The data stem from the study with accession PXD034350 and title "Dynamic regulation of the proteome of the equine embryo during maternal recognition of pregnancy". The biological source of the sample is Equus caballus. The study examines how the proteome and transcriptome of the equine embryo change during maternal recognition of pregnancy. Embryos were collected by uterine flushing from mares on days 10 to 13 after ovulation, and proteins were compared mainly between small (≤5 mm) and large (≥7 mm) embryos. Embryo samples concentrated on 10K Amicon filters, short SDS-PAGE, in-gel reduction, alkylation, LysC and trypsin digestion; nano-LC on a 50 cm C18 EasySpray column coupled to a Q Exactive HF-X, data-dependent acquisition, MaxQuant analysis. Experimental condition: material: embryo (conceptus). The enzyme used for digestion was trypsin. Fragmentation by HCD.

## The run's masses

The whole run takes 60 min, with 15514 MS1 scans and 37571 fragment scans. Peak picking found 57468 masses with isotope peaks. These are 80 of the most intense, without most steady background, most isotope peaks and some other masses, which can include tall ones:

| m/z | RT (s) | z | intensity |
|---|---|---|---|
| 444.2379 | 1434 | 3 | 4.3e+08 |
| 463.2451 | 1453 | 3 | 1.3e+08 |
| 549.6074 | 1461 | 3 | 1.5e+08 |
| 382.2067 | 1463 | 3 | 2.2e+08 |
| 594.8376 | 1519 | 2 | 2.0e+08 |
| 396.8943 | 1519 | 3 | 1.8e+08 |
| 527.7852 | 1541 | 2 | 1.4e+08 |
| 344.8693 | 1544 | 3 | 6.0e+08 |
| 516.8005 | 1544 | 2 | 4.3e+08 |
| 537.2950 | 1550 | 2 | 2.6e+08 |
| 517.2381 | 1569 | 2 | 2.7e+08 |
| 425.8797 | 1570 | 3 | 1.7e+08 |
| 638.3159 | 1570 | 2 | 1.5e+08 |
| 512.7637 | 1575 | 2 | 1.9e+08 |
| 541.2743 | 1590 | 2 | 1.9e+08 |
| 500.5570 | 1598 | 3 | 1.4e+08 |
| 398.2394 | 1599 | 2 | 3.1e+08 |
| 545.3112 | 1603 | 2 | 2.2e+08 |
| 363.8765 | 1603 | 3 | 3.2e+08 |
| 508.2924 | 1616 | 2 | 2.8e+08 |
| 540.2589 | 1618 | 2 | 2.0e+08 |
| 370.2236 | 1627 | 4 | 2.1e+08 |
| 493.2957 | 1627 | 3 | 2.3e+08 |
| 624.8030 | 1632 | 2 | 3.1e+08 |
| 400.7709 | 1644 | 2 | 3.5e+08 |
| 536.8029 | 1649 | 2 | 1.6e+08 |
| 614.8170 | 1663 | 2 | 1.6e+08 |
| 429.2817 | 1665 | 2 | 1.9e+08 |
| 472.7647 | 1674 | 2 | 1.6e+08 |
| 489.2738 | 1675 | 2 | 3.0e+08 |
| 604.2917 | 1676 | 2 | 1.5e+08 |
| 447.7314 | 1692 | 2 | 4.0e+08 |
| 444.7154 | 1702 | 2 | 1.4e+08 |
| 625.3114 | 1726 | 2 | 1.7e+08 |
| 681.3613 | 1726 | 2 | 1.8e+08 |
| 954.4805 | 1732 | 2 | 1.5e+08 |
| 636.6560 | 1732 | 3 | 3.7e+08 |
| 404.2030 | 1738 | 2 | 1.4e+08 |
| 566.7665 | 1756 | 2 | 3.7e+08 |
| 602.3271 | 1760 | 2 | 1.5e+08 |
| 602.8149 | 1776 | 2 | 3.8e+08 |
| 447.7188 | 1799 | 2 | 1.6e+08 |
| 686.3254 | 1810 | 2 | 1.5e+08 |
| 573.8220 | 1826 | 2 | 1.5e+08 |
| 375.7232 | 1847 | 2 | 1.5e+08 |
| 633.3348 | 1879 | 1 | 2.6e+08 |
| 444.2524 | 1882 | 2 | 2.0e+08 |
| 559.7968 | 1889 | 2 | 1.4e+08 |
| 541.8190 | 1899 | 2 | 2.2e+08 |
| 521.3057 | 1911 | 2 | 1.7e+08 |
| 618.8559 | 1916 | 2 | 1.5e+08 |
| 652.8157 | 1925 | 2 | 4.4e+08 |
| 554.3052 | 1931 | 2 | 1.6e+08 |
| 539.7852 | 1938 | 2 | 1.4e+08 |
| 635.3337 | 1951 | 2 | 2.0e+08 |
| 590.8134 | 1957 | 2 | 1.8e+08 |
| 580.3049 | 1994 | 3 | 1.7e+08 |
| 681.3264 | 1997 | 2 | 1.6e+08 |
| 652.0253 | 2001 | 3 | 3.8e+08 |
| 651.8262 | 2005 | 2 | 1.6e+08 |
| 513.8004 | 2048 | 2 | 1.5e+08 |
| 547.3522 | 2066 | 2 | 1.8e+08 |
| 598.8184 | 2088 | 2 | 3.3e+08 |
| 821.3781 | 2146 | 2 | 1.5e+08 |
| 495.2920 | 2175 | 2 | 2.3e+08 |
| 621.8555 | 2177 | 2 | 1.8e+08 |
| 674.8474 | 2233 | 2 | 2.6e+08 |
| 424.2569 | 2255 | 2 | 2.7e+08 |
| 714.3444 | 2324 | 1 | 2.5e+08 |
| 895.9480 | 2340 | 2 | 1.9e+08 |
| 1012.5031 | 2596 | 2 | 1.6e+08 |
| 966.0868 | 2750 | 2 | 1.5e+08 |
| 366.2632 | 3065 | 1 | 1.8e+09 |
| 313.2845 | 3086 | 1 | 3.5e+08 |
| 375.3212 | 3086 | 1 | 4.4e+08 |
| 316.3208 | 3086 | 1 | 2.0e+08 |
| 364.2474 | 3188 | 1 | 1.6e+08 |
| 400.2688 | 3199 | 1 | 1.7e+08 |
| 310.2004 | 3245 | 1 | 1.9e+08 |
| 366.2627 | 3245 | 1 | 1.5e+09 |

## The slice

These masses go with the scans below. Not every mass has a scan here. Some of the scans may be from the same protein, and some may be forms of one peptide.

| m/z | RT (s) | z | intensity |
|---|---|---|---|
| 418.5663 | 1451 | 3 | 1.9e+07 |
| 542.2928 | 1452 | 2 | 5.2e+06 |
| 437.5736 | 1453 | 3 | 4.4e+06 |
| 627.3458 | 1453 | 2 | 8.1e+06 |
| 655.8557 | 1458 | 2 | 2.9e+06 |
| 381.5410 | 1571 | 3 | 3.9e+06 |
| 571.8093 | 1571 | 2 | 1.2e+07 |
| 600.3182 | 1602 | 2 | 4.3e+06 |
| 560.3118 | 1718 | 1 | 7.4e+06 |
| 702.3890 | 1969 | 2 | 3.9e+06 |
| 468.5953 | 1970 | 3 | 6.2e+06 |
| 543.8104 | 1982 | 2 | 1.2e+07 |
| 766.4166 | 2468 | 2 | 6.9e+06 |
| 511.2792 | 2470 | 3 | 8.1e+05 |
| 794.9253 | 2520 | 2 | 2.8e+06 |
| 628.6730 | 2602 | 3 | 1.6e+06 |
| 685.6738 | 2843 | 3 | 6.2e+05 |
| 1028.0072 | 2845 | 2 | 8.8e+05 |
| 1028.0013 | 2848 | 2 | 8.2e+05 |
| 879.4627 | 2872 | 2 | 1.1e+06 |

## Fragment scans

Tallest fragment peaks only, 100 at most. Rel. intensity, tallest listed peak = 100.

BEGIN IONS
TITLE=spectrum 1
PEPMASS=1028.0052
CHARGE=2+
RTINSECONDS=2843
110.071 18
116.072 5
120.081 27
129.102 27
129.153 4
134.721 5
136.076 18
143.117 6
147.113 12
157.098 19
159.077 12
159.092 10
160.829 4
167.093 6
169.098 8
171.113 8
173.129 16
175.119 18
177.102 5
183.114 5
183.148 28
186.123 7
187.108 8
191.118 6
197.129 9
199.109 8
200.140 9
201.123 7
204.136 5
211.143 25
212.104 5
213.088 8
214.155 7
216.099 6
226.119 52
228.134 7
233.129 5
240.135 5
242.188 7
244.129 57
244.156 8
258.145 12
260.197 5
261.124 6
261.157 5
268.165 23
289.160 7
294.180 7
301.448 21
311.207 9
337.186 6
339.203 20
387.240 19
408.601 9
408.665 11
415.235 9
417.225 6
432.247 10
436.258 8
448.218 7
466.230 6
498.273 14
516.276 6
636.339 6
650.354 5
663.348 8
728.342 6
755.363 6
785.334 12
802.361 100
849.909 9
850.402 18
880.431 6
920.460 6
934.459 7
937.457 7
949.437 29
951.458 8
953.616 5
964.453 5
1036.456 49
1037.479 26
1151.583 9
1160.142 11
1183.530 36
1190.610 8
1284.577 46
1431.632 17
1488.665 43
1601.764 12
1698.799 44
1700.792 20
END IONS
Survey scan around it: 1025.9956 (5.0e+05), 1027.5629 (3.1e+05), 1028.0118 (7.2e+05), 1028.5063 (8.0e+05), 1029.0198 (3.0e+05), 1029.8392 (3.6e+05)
Annotated peaks: 120.081 is immonium F | 129.102 is a2 | 143.117 is int LG-CO | 157.098 is b2 | 169.098 is int VS-H2O | 171.113 is int LG | 173.129 is int SL-CO | 175.119 is y1 | 183.114 is int SL-H2O | 183.148 is int LP-CO | 187.108 is int VS | 201.123 is int SL | 211.143 is int LP | 226.119 is b3-H2O | 244.129 is b3 | 268.165 is int PLG | 289.160 is y2 | 339.203 is b4-H2O | 415.235 is int PLGF | 417.225 is y3 | 436.258 is b5-H2O | 663.348 is int PLGFTF | 785.334 is y6-NH3 | 802.361 is y6 | 849.909 is y14^2 | 949.437 is y7 | 1036.456 is y8 | 1183.530 is y9 | 1284.577 is y10 | 1431.632 is y11 | 1488.665 is y12 | 1601.764 is y13 | 1698.799 is y14
Sequence: GVSLPLGFTFSFPC(+57.02)QQNR
Chance of being right: 0.99
Protein: Hexokinase-2 (HK2, A2PYL6)

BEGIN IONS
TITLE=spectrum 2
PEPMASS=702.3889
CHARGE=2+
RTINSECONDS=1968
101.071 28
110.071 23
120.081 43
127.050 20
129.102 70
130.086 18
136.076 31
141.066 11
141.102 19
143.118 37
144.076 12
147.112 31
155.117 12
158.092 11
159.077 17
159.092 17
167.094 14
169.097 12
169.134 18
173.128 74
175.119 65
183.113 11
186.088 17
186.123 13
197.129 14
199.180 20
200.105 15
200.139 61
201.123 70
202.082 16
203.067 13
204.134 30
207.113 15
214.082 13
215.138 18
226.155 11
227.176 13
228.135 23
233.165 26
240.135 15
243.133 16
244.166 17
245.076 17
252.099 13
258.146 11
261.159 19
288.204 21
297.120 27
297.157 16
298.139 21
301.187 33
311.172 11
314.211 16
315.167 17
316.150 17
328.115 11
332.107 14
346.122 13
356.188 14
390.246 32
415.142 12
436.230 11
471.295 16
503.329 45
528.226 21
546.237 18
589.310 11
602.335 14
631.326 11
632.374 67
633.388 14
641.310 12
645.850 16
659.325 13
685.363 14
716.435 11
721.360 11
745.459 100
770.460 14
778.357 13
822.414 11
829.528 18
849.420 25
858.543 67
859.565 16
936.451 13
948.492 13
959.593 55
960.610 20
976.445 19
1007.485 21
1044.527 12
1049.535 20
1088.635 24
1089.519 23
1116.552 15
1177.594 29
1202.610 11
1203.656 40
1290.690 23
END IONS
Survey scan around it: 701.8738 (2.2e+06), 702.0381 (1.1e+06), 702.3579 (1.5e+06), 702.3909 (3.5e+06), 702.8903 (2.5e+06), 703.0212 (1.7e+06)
Annotated peaks: 158.092 is y1-NH3 | 173.128 is a2 | 175.119 is y1 | 183.113 is b2-H2O | 201.123 is b2 | 298.139 is b3-H2O | 316.150 is b3 | 328.115 is int DET-H2O | 332.107 is int SDE | 346.122 is int DET | 390.246 is y3 | 471.295 is y8-H2O^2 | 503.329 is y4 | 528.226 is b5-H2O | 546.237 is b5 | 602.335 is y10^2 | 631.326 is a6 | 632.374 is y5 | 641.310 is b6-H2O | 645.850 is y11^2 | 659.325 is b6 | 745.459 is y6 | 858.543 is y7 | 959.593 is y8 | 1088.635 is y9 | 1203.656 is y10 | 1290.690 is y11
Sequence: LSDETLLEISKR
Chance of being right: 0.99
Protein: Hexokinase-2 (HK2, A2PYL6)

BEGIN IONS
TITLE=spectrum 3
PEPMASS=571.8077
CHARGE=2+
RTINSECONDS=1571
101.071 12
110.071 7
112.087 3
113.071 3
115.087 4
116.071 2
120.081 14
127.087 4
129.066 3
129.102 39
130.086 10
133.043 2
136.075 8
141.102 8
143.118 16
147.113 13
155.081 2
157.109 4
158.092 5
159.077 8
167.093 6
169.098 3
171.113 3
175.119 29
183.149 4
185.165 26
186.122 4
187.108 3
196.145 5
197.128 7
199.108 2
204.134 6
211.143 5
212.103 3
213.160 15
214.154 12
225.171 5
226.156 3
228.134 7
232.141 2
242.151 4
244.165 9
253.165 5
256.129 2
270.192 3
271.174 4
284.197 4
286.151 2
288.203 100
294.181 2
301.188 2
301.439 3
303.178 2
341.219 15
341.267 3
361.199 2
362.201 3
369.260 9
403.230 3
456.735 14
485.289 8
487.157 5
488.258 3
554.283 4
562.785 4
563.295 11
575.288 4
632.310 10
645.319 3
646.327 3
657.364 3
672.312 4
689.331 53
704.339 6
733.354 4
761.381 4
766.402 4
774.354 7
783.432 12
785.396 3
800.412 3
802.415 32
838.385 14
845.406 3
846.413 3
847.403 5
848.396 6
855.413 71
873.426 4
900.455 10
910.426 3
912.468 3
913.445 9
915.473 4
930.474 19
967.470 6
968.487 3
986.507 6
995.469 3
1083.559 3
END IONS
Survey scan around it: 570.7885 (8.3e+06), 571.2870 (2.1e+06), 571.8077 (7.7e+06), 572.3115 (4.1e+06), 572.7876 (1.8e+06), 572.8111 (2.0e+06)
Annotated peaks: 112.087 is immonium R-NH3 | 133.043 is immonium C(cam) | 157.109 is y1-H2O | 158.092 is y1-NH3 | 175.119 is y1 | 253.165 is b2-NH3 | 270.192 is b2 | 271.174 is y2-NH3 | 288.203 is y2 | 341.267 is a3 | 369.260 is b3 | 403.230 is y3 | 487.157 is int PNC(+57.02)D | 563.295 is parent-NH3^2 | 774.354 is y6 | 838.385 is b7-NH3 | 855.413 is b7 | 873.426 is y7 | 986.507 is y8
Sequence: RLVPNC(+57.02)DIR
Chance of being right: 0.99
Protein: Hexokinase-2 (HK2, A2PYL6)

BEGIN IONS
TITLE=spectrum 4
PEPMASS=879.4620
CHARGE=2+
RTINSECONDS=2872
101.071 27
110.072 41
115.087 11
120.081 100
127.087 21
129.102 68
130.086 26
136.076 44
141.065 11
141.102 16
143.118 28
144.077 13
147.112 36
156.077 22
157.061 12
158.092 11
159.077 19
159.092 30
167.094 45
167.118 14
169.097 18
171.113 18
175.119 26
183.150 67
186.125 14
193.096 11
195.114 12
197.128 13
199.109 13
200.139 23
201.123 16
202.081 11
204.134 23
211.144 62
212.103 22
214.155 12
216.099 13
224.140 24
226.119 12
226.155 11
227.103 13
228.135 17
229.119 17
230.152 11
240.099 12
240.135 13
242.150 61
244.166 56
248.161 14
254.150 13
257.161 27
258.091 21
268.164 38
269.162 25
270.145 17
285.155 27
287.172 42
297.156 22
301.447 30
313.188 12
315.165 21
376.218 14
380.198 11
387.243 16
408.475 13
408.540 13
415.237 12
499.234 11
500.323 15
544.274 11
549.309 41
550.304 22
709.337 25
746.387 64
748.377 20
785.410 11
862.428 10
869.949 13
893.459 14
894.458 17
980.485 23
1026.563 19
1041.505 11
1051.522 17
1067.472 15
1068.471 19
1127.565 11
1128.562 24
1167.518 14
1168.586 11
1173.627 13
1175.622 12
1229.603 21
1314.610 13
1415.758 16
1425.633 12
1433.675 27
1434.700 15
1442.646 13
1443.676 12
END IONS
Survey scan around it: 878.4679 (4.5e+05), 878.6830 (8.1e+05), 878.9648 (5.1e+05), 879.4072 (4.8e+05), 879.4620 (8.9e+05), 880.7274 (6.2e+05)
Annotated peaks: 101.071 is immonium Q | 120.081 is immonium F | 129.102 is y1-H2O | 130.086 is y1-NH3 | 147.112 is y1 | 183.150 is a2 | 211.144 is b2 | 230.152 is y2-H2O | 248.161 is y2 | 268.164 is int PLG | 376.218 is y3 | 415.237 is int PLGF | 499.234 is int PC(+57.02)IQ | 746.387 is y6 | 869.949 is parent-NH3^2 | 893.459 is y7 | 894.458 is y7+i | 980.485 is y8 | 1127.565 is y9 | 1128.562 is y9+i
Sequence: LPLGFTFSFPC(+57.02)IQTK picked at isotope +2
Chance of being right: 0.99
Protein: Hexokinase-2 (HK2, A2PYL6)

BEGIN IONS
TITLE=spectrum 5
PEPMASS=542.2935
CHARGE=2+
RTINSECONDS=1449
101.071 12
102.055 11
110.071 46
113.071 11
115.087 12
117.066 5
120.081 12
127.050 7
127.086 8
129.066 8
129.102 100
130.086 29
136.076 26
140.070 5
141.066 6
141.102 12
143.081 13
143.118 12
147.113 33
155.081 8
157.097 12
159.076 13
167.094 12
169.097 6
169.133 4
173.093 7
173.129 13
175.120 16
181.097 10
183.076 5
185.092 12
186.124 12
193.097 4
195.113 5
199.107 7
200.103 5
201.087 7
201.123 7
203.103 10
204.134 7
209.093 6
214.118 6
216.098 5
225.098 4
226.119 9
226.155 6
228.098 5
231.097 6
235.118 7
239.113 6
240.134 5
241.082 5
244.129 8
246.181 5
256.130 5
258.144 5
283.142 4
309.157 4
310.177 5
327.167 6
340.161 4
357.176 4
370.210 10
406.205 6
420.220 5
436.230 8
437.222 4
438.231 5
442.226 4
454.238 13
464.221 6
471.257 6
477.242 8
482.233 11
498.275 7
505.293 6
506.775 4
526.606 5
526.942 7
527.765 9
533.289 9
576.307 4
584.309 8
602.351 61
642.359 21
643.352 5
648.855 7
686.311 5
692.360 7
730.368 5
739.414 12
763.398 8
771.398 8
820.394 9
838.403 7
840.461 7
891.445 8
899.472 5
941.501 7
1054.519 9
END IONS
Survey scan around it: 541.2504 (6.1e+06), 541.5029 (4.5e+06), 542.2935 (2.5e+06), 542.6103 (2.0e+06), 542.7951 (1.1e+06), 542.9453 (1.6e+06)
Annotated peaks: 110.071 is immonium H | 115.087 is a2 | 129.102 is y1-H2O | 130.086 is y1-NH3 | 143.081 is b2 | 147.113 is y1 | 226.119 is b3-H2O | 240.134 is int ASV-H2O | 244.129 is b3 | 246.181 is y2 | 258.144 is int ASV | 327.167 is b4-H2O | 340.161 is int TTH | 357.176 is int PTAS | 370.210 is y7^2 | 454.238 is a5 | 464.221 is b5-H2O | 471.257 is y9^2 | 482.233 is b5 | 505.293 is y5 | 506.775 is y10^2 | 533.289 is parent-H2O^2 | 602.351 is y6 | 739.414 is y7 | 820.394 is b9-H2O | 838.403 is b9 | 840.461 is y8 | 941.501 is y9
Sequence: AATTHPTASVK
Chance of being right: 0.99
Protein: Hexokinase-2 (HK2, A2PYL6)

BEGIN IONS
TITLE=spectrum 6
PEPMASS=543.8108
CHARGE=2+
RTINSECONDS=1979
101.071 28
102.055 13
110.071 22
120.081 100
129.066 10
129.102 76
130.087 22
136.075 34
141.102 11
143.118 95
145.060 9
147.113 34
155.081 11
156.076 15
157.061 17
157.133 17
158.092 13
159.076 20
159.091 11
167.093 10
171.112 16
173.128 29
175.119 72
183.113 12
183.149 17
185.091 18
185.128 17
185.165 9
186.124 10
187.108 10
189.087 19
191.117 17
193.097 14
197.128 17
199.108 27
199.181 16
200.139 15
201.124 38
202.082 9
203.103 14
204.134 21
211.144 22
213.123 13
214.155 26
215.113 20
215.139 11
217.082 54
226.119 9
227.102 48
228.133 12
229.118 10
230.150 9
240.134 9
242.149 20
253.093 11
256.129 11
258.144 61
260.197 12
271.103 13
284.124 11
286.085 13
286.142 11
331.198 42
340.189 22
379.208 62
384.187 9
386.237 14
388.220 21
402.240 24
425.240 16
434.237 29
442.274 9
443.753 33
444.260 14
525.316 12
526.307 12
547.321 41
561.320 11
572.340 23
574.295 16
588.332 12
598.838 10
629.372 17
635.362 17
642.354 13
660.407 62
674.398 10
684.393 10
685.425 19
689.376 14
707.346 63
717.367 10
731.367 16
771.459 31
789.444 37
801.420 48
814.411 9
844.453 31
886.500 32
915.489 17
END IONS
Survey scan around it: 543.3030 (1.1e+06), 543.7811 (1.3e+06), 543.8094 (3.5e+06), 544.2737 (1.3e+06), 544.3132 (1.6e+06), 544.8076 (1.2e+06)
Annotated peaks: 102.055 is immonium E | 158.092 is y1-NH3 | 173.128 is a2 | 175.119 is y1 | 183.113 is b2-H2O | 201.124 is b2 | 215.113 is y2-NH3 | 434.237 is y4 | 443.753 is y8^2 | 547.321 is y5 | 660.407 is y6 | 789.444 is y7 | 886.500 is y8
Sequence: LSPELLTTGR
Chance of being right: 0.99
Protein: Hexokinase-2 (HK2, A2PYL6)

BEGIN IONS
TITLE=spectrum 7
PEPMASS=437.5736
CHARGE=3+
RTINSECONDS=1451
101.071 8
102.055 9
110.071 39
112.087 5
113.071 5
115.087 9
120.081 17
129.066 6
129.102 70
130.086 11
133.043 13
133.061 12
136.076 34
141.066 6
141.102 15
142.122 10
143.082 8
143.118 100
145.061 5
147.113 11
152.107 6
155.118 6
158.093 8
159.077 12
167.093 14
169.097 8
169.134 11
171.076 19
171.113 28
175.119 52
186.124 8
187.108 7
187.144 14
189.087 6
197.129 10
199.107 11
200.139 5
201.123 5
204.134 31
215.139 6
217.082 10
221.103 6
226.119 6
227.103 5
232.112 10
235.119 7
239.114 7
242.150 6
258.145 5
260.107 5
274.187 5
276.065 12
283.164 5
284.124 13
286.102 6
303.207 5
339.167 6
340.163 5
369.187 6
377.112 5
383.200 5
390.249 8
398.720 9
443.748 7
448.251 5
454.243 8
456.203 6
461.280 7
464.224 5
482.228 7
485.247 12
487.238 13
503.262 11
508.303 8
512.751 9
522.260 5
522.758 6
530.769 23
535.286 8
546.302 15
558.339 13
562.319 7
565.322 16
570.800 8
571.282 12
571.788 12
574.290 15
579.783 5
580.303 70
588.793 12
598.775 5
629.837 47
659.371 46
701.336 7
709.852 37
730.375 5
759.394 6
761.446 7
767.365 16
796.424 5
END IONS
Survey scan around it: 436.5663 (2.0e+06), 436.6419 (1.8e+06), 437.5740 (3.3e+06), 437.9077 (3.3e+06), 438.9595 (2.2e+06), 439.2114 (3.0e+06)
Annotated peaks: none
Sequence: no confident match

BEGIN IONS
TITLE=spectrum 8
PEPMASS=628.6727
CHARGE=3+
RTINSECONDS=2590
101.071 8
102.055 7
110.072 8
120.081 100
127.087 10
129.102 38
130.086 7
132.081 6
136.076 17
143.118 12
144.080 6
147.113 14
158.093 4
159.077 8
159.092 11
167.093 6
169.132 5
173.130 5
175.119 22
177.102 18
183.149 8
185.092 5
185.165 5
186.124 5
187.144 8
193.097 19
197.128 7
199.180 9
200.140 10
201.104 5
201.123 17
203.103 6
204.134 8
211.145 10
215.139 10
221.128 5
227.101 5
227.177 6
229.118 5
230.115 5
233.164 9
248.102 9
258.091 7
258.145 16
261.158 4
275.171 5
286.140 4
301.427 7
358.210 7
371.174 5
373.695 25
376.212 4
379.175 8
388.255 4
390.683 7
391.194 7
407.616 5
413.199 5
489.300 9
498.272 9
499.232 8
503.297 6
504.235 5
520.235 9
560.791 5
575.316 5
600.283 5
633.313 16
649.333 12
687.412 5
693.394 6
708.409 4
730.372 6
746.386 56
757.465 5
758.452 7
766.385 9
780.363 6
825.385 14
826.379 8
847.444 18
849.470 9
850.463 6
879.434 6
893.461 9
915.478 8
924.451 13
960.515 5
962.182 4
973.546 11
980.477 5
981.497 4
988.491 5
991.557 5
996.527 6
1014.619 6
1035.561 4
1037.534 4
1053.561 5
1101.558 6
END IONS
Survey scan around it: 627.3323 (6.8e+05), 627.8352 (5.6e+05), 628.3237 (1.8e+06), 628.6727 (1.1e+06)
Annotated peaks: 101.071 is immonium Q | 120.081 is immonium F | 129.102 is y1-H2O | 130.086 is y1-NH3 | 147.113 is y1 | 358.210 is y3-H2O | 371.174 is int PC(+57.02)I | 373.695 is y6^2 | 376.212 is y3 | 489.300 is y4 | 499.232 is int PC(+57.02)IQ | 600.283 is int PC(+57.02)IQT | 649.333 is y5 | 746.386 is y6 | 757.465 is b7 | 893.461 is y7 | 973.546 is b9-H2O | 980.477 is y8 | 991.557 is b9
Sequence: KLPLGFTFSFPC(+57.02)IQTK
Chance of being right: 0.95
Protein: Hexokinase-2 (HK2, A2PYL6)

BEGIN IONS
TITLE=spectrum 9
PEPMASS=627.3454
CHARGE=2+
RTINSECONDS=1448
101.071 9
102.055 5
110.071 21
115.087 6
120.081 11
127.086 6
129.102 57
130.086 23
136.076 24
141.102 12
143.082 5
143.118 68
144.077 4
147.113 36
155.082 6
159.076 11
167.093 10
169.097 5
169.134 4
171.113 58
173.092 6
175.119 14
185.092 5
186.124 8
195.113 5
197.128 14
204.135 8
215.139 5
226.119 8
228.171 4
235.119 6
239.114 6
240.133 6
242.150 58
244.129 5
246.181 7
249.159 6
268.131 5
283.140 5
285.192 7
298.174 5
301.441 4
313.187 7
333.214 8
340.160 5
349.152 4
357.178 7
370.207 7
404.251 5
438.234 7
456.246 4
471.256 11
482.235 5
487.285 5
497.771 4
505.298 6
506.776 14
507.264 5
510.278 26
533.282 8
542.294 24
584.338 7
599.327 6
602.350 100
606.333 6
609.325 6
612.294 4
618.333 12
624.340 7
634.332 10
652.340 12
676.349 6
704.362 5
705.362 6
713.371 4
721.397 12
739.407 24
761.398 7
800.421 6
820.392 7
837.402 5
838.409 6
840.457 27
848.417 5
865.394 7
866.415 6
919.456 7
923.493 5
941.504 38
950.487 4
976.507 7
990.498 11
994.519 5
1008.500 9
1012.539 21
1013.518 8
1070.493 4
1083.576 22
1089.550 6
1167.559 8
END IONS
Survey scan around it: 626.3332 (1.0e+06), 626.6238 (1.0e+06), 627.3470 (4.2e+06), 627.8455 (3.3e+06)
Compared with scan 5, this peptide measures about 170.10 Da heavier. The two peak together, so the shorter may have broken off the longer in the ion source. Shared peaks include that scan's y5, y6, y7, y7^2, y8, y9, y9^2 and y10^2. Moved by the same mass: scan 5's b2 to 313.187 (b4 here), b5 to 652.340 (b7 here), b9 to 1008.500 (b11 here).
Annotated peaks: 110.071 is immonium H | 115.087 is int AA-CO | 129.102 is y1-H2O | 130.086 is y1-NH3 | 143.082 is int AA | 143.118 is a2 | 147.113 is y1 | 155.082 is int AT-H2O | 159.076 is int AS | 171.113 is b2 | 173.092 is int AT | 226.119 is int AAT-H2O | 228.171 is y2-H2O | 235.119 is int HP | 239.114 is int TH | 242.150 is b3 | 244.129 is int AAT | 246.181 is y2 | 285.192 is a4 | 313.187 is b4 | 333.214 is y3 | 340.160 is int TTH | 357.178 is int PTAS | 370.207 is y7^2 | 404.251 is y4 | 456.246 is int PTASV | 471.256 is y9^2 | 487.285 is y5-H2O | 497.771 is y10-H2O^2 | 505.298 is y5 | 506.776 is y10^2 | 533.282 is y11-H2O^2 | 542.294 is y11^2 | 584.338 is y6-H2O | 602.350 is y6 | 634.332 is b7-H2O | 652.340 is b7 | 721.397 is y7-H2O | 739.407 is y7 | 840.457 is y8 | 923.493 is y9-H2O | 941.504 is y9 | 990.498 is b11-H2O | 1008.500 is b11 | 1012.539 is y10 | 1083.576 is y11
Sequence: GLAATTHPTASVK
Chance of being right: 0.99
Protein: Hexokinase-2 (HK2, A2PYL6)

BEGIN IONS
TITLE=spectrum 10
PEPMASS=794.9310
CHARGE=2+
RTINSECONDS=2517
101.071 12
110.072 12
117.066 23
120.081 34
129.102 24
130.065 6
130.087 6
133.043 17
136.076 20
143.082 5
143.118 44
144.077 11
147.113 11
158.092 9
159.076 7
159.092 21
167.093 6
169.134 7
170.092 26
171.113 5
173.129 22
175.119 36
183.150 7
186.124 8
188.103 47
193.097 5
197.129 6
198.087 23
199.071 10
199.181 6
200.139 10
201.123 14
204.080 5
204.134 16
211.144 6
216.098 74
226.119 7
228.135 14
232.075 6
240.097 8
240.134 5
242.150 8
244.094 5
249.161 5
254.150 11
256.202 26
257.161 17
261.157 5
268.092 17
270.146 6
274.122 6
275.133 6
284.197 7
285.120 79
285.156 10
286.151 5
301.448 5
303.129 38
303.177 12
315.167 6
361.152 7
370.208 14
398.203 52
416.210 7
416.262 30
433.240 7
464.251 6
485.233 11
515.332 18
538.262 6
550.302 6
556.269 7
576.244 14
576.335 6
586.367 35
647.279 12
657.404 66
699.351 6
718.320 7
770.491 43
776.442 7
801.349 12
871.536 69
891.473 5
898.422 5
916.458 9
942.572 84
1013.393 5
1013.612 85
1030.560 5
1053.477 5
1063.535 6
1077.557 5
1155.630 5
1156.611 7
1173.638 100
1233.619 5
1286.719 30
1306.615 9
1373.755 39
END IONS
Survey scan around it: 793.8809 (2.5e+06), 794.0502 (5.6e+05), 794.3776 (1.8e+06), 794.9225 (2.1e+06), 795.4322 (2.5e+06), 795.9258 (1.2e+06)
Annotated peaks: 101.071 is immonium Q | 117.066 is a1 | 133.043 is immonium C(cam) | 143.082 is int AA | 143.118 is int AV-CO | 158.092 is y1-NH3 | 159.076 is int AS | 171.113 is int AV | 173.129 is int SL-CO | 175.119 is y1 | 188.103 is a2 | 198.087 is b2-H2O | 201.123 is int SL | 204.080 is int C(+57.02)A-CO | 216.098 is b2 | 232.075 is int C(+57.02)A | 242.150 is int LQ | 274.122 is int LC(+57.02) | 275.133 is a3 | 284.197 is int AVL | 285.120 is b3-H2O | 286.151 is y2-NH3 | 303.129 is b3 | 303.177 is y2 | 361.152 is int SLC(+57.02) | 398.203 is b4-H2O | 416.210 is b4 | 416.262 is y3 | 515.332 is y4 | 576.244 is b5 | 586.367 is y5 | 647.279 is b6 | 657.404 is y6 | 718.320 is b7 | 770.491 is y7 | 801.349 is b8-H2O | 871.536 is y8 | 942.572 is y9 | 1013.612 is y10 | 1155.630 is y11-H2O | 1156.611 is y11-NH3 | 1173.638 is y11 | 1286.719 is y12 | 1373.755 is y13
Sequence: (+57.02)-SASLC(+57.02)AATLAAVLQR
Chance of being right: 0.70
Also possible: other, 0.30
Protein: Hexokinase-2 (HK2, A2PYL6), if the peptide is right

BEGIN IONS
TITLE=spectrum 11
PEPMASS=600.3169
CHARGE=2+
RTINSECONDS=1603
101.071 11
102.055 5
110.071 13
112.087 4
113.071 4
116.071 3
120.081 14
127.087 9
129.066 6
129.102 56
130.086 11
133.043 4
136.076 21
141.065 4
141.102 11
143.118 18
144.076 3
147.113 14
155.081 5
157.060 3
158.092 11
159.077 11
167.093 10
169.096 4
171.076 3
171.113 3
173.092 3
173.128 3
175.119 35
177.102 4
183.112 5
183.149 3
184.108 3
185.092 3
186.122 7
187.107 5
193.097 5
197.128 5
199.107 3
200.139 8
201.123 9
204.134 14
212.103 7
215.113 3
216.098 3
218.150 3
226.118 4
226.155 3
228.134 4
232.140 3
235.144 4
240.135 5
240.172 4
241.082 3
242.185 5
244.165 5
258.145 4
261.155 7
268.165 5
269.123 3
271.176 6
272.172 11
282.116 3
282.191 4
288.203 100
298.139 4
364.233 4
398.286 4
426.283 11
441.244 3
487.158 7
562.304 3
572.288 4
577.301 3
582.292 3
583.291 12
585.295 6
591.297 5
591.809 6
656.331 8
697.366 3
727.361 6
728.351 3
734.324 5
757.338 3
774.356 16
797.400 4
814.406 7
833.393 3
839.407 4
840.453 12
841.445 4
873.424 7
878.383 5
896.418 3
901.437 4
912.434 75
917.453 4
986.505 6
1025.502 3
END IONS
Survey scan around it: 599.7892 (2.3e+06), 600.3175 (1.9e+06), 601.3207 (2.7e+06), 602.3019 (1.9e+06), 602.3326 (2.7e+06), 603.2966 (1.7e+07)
Against scan 3, the neutral mass is about 57.02 Da heavier. Shared peaks include that scan's y1, y2, y6, y7 and y8. Shifted by that mass: scan 3's b3 to 426.283, b7 to 912.434.
Annotated peaks: 112.087 is immonium R-NH3 | 133.043 is immonium C(cam) | 158.092 is y1-NH3 | 175.119 is y1 | 271.176 is y2-NH3 | 288.203 is y2 | 398.286 is a3 | 426.283 is b3 | 487.158 is int PNC(+57.02)D | 591.809 is parent-NH3^2 | 774.356 is y6 | 797.400 is b6 | 873.424 is y7 | 912.434 is b7 | 986.505 is y8
Sequence: (+57.02)-RLVPNC(+57.02)DIR
Chance of being right: 0.80
Also possible: other, 0.20
Protein: Hexokinase-2 (HK2, A2PYL6), if the peptide is right

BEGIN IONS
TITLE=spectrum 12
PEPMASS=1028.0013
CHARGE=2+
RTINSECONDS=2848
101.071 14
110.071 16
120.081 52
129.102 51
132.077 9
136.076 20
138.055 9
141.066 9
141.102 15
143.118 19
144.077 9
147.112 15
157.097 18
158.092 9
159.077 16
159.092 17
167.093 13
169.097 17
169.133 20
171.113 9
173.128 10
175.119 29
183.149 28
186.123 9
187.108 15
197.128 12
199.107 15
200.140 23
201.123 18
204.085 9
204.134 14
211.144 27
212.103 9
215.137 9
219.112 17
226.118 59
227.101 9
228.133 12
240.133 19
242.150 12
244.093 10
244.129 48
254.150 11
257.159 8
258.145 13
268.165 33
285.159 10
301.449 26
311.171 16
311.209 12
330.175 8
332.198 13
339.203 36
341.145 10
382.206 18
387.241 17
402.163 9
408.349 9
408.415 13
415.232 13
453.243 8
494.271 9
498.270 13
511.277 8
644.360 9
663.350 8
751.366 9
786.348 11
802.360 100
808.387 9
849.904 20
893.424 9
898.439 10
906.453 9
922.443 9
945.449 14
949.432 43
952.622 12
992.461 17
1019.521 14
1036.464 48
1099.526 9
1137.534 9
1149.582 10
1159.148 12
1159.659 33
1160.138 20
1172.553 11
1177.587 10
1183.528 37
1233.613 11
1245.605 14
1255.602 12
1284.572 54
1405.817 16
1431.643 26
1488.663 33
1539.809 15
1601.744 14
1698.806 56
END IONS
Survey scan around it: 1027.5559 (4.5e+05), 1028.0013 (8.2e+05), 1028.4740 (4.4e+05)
The same precursor as scan 1 and at about the same time. Shared peaks include that scan's y8, y9, y10, y11, y12, y13, y14 and y14^2.
Annotated peaks: 101.071 is immonium Q | 120.081 is immonium F | 129.102 is a2 | 143.118 is int LG-CO | 157.097 is b2 | 158.092 is y1-NH3 | 169.097 is int VS-H2O | 171.113 is int LG | 173.128 is int SL-CO | 175.119 is y1 | 183.149 is int LP-CO | 187.108 is int VS | 201.123 is int SL | 211.144 is int LP | 226.118 is b3-H2O | 244.129 is b3 | 268.165 is int PLG | 339.203 is b4-H2O | 415.232 is int PLGF | 663.350 is int PLGFTF | 802.360 is y6 | 849.904 is y14^2 | 906.453 is y15^2 | 949.432 is y7 | 1036.464 is y8 | 1183.528 is y9 | 1284.572 is y10 | 1431.643 is y11 | 1488.663 is y12 | 1601.744 is y13 | 1698.806 is y14
Sequence: GVSLPLGFTFSFPC(+57.02)QQNR
Chance of being right: 0.90
Protein: Hexokinase-2 (HK2, A2PYL6)

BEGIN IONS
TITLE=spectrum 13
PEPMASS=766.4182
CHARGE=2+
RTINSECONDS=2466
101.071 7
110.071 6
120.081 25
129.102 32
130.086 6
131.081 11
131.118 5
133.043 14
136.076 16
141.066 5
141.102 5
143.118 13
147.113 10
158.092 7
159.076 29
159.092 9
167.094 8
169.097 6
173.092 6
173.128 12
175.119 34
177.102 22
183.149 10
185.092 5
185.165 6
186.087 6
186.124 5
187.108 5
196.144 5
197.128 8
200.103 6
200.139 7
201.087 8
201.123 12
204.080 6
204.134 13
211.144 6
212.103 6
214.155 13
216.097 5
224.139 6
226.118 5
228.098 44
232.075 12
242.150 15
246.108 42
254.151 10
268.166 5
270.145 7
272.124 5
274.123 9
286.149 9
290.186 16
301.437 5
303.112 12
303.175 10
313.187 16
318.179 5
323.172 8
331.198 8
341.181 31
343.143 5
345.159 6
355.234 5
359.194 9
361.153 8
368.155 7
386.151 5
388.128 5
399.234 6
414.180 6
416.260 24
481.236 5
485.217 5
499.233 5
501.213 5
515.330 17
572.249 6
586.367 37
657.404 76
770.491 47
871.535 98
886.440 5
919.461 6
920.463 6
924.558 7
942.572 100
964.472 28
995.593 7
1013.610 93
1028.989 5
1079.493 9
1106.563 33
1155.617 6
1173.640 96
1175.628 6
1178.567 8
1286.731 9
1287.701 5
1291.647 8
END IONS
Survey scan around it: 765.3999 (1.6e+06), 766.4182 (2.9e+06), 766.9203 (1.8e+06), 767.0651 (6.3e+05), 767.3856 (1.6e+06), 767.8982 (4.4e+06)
Annotated peaks: 101.071 is immonium Q | 131.081 is a2 | 133.043 is immonium C(cam) | 141.066 is b2-H2O | 158.092 is y1-NH3 | 159.076 is b2 | 173.092 is int AT | 173.128 is int SL-CO | 175.119 is y1 | 201.123 is int SL | 204.080 is int C(+57.02)A-CO | 228.098 is b3-H2O | 232.075 is int C(+57.02)A | 246.108 is b3 | 274.123 is int LC(+57.02) | 286.149 is y2-NH3 | 303.112 is int C(+57.02)AA | 303.175 is y2 | 331.198 is a4 | 341.181 is b4-H2O | 343.143 is int SLC(+57.02)-H2O | 345.159 is int LC(+57.02)A | 359.194 is b4 | 361.153 is int SLC(+57.02) | 399.234 is y3-NH3 | 416.260 is y3 | 501.213 is b5-H2O | 515.330 is y4 | 572.249 is b6-H2O | 586.367 is y5 | 657.404 is y6 | 770.491 is y7 | 871.535 is y8 | 924.558 is y9-H2O | 942.572 is y9 | 995.593 is y10-H2O | 1013.610 is y10 | 1173.640 is y11 | 1286.731 is y12
Sequence: SASLC(+57.02)AATLAAVLQR
Chance of being right: 0.99
Protein: Hexokinase-2 (HK2, A2PYL6)
Probable second peptide in the scan: QIIVDPLSFSEER [z=2] - 242.150 is b2 | 355.234 is b3 | 964.472 is y8 | 1079.493 is y9 | 1178.567 is y10 | 1291.647 is y11

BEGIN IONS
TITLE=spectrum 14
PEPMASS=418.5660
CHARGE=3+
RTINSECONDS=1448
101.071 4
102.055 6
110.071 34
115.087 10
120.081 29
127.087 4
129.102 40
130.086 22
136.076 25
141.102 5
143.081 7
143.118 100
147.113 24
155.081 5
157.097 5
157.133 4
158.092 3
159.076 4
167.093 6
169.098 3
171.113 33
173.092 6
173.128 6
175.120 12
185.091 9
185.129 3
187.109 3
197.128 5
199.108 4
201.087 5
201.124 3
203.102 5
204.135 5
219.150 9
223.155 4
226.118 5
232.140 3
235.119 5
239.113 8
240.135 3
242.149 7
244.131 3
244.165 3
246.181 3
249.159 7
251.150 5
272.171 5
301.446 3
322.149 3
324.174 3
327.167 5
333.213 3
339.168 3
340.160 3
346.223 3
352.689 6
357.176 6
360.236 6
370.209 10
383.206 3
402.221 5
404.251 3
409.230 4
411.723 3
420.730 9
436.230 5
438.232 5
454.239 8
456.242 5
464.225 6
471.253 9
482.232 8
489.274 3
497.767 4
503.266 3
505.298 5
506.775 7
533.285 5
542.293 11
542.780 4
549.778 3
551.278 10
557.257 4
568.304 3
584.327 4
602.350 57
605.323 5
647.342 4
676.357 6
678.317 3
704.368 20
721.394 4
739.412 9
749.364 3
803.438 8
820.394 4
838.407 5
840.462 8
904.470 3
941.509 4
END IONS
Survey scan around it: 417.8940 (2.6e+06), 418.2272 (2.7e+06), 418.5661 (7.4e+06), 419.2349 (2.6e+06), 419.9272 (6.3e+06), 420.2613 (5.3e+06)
The same neutral mass as scan 9, in a different charge state and at about the same time. The peaks in common include scan 9's y6, y7, y7^2, y8, y9, y9^2, y10^2 and y11^2.
Annotated peaks: 110.071 is immonium H | 115.087 is int AA-CO | 129.102 is y1-H2O | 130.086 is y1-NH3 | 143.081 is int AA | 143.118 is a2 | 147.113 is y1 | 155.081 is int AT-H2O | 157.133 is int LA-CO | 159.076 is int AS | 169.098 is int SV-H2O | 171.113 is b2 | 173.092 is int AT | 185.091 is int TT-H2O | 185.129 is int LA | 187.109 is int SV | 199.108 is int PT | 203.102 is int TT | 226.118 is int AAT-H2O | 235.119 is int HP | 239.113 is int TH | 242.149 is b3 | 244.131 is int AAT | 246.181 is y2 | 322.149 is int TTH-H2O | 333.213 is y3 | 340.160 is int TTH | 357.176 is int PTAS | 370.209 is y7^2 | 404.251 is y4 | 411.723 is y8-H2O^2 | 420.730 is y8^2 | 456.242 is int PTASV | 471.253 is y9^2 | 497.767 is y10-H2O^2 | 505.298 is y5 | 506.775 is y10^2 | 533.285 is y11-H2O^2 | 542.293 is y11^2 | 602.350 is y6 | 721.394 is y7-H2O | 739.412 is y7 | 840.462 is y8 | 941.509 is y9
Sequence: GLAATTHPTASVK
Chance of being right: 0.99
Protein: Hexokinase-2 (HK2, A2PYL6)

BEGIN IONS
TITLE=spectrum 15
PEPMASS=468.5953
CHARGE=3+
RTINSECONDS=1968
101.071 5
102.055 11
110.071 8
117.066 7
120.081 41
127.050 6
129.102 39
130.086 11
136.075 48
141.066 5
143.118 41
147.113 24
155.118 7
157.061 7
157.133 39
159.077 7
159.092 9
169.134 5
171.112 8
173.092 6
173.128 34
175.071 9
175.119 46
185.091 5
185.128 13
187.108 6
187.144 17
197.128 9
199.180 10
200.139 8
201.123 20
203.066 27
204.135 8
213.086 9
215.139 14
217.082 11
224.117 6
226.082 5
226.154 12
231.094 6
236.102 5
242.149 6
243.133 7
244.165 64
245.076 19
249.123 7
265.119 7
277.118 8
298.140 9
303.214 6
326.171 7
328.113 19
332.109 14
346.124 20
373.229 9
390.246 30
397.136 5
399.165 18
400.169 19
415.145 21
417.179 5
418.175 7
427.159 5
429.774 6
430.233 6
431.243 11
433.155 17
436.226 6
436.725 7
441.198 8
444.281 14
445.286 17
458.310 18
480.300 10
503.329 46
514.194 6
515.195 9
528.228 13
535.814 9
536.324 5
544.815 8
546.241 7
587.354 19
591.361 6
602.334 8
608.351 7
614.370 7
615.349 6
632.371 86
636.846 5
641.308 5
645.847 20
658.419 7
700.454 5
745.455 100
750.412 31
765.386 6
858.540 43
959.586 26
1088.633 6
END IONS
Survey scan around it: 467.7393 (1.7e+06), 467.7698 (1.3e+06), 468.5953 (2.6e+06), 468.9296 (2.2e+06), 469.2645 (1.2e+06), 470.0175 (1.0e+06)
Same neutral mass as scan 2, in a different charge state and at about the same time. Recurring here: scan 2's y4, y5, y6, y7, y8, y9, y10^2 and y11^2.
Annotated peaks: 102.055 is immonium E | 173.128 is a2 | 175.119 is y1 | 201.123 is b2 | 298.140 is b3-H2O | 303.214 is y2 | 328.113 is int DET-H2O | 332.109 is int SDE | 346.124 is int DET | 373.229 is y6^2 | 390.246 is y3 | 429.774 is y7^2 | 433.155 is int SDET | 480.300 is y8^2 | 503.329 is y4 | 528.228 is b5-H2O | 535.814 is y9-H2O^2 | 544.815 is y9^2 | 546.241 is b5 | 602.334 is y10^2 | 615.349 is y5-NH3 | 632.371 is y5 | 636.846 is y11-H2O^2 | 641.308 is b6-H2O | 645.847 is y11^2 | 745.455 is y6 | 858.540 is y7 | 959.586 is y8 | 1088.633 is y9
Sequence: LSDETLLEISKR
Chance of being right: 0.99
Protein: Hexokinase-2 (HK2, A2PYL6)

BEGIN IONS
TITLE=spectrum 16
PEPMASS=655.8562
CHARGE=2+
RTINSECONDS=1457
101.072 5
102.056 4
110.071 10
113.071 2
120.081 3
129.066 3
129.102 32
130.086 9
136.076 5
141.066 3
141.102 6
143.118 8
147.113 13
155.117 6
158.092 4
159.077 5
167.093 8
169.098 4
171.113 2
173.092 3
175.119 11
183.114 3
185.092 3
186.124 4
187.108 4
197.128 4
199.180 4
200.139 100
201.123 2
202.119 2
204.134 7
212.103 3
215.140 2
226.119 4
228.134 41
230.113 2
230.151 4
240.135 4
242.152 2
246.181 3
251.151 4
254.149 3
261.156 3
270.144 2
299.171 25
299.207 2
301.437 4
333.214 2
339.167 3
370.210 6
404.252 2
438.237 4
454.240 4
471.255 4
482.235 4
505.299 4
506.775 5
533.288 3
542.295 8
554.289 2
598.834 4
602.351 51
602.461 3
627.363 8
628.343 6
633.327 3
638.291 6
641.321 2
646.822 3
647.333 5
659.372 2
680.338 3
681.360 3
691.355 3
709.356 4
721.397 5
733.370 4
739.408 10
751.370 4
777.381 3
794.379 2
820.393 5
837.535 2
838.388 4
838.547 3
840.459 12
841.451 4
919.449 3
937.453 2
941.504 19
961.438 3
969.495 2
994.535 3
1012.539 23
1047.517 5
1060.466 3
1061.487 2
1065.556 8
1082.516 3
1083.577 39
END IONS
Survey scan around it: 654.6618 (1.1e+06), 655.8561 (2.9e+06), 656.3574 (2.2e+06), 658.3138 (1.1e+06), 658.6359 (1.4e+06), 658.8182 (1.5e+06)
Against scan 9, the neutral mass is about 57.02 Da heavier. Shared peaks include that scan's y6, y7, y8, y9, y10, y10^2, y11 and y11^2. Shifted by that mass: scan 9's b2 to 228.134, b3 to 299.171, b4 to 370.210, b7 to 709.356.
Annotated peaks: 110.071 is immonium H | 129.102 is y1-H2O | 130.086 is y1-NH3 | 141.066 is int AS-H2O | 147.113 is y1 | 159.077 is int AS | 169.098 is int SV-H2O | 173.092 is int AT | 187.108 is int SV | 200.139 is a2 | 228.134 is b2 | 246.181 is y2 | 270.144 is int PTA | 299.171 is b3 | 333.214 is y3 | 370.210 is b4 | 404.252 is y4 | 454.240 is b9^2 | 471.255 is b5 | 505.299 is y5 | 506.775 is y10^2 | 533.288 is y11-H2O^2 | 542.295 is y11^2 | 554.289 is b6-H2O | 598.834 is y12^2 | 602.351 is y6 | 691.355 is b7-H2O | 709.356 is b7 | 721.397 is y7-H2O | 739.408 is y7 | 840.459 is y8 | 941.504 is y9 | 994.535 is y10-H2O | 1012.539 is y10 | 1047.517 is b11-H2O | 1065.556 is y11-H2O | 1083.577 is y11
Sequence: (+57.02)-GLAATTHPTASVK
Chance of being right: 0.85
Also possible: other, 0.15
Protein: Hexokinase-2 (HK2, A2PYL6)

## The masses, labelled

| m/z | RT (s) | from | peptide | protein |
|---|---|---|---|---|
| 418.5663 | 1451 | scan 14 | GLAATTHPTASVK | HK2 |
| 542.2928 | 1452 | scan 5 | AATTHPTASVK | HK2 |
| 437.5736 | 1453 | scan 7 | no label | - |
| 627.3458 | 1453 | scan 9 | GLAATTHPTASVK | HK2 |
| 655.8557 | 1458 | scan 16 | (+57.02)-GLAATTHPTASVK | HK2 |
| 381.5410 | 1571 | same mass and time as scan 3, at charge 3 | RLVPNC(+57.02)DIR | HK2 |
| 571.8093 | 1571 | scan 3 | RLVPNC(+57.02)DIR | HK2 |
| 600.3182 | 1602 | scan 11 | (+57.02)-RLVPNC(+57.02)DIR (uncertain) | HK2, if the peptide is right |
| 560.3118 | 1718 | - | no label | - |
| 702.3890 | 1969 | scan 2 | LSDETLLEISKR | HK2 |
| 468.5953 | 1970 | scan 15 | LSDETLLEISKR | HK2 |
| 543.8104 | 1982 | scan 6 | LSPELLTTGR | HK2 |
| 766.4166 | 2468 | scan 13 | SASLC(+57.02)AATLAAVLQR | HK2 |
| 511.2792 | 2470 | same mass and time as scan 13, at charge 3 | SASLC(+57.02)AATLAAVLQR | HK2 |
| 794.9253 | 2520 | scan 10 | (+57.02)-SASLC(+57.02)AATLAAVLQR (uncertain) | HK2, if the peptide is right |
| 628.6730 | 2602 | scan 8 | KLPLGFTFSFPC(+57.02)IQTK | HK2 |
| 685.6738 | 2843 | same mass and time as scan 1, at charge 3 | GVSLPLGFTFSFPC(+57.02)QQNR | HK2 |
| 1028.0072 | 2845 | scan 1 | GVSLPLGFTFSFPC(+57.02)QQNR | HK2 |
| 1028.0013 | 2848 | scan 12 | GVSLPLGFTFSFPC(+57.02)QQNR | HK2 |
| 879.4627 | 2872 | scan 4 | LPLGFTFSFPC(+57.02)IQTK picked at isotope +2 | HK2 |

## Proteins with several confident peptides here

- Scans 1, 2, 3, 4, 5, 6, 8, 9, 12, 13, 14, 15 and 16: 9 peptides of Hexokinase-2 (HK2, A2PYL6). These scans cover residues 31-42, 50-62, 147-162, 324-333, 382-396, 433-441 and 593-610 of its 917 residues. Scans 10 and 11 may belong here too.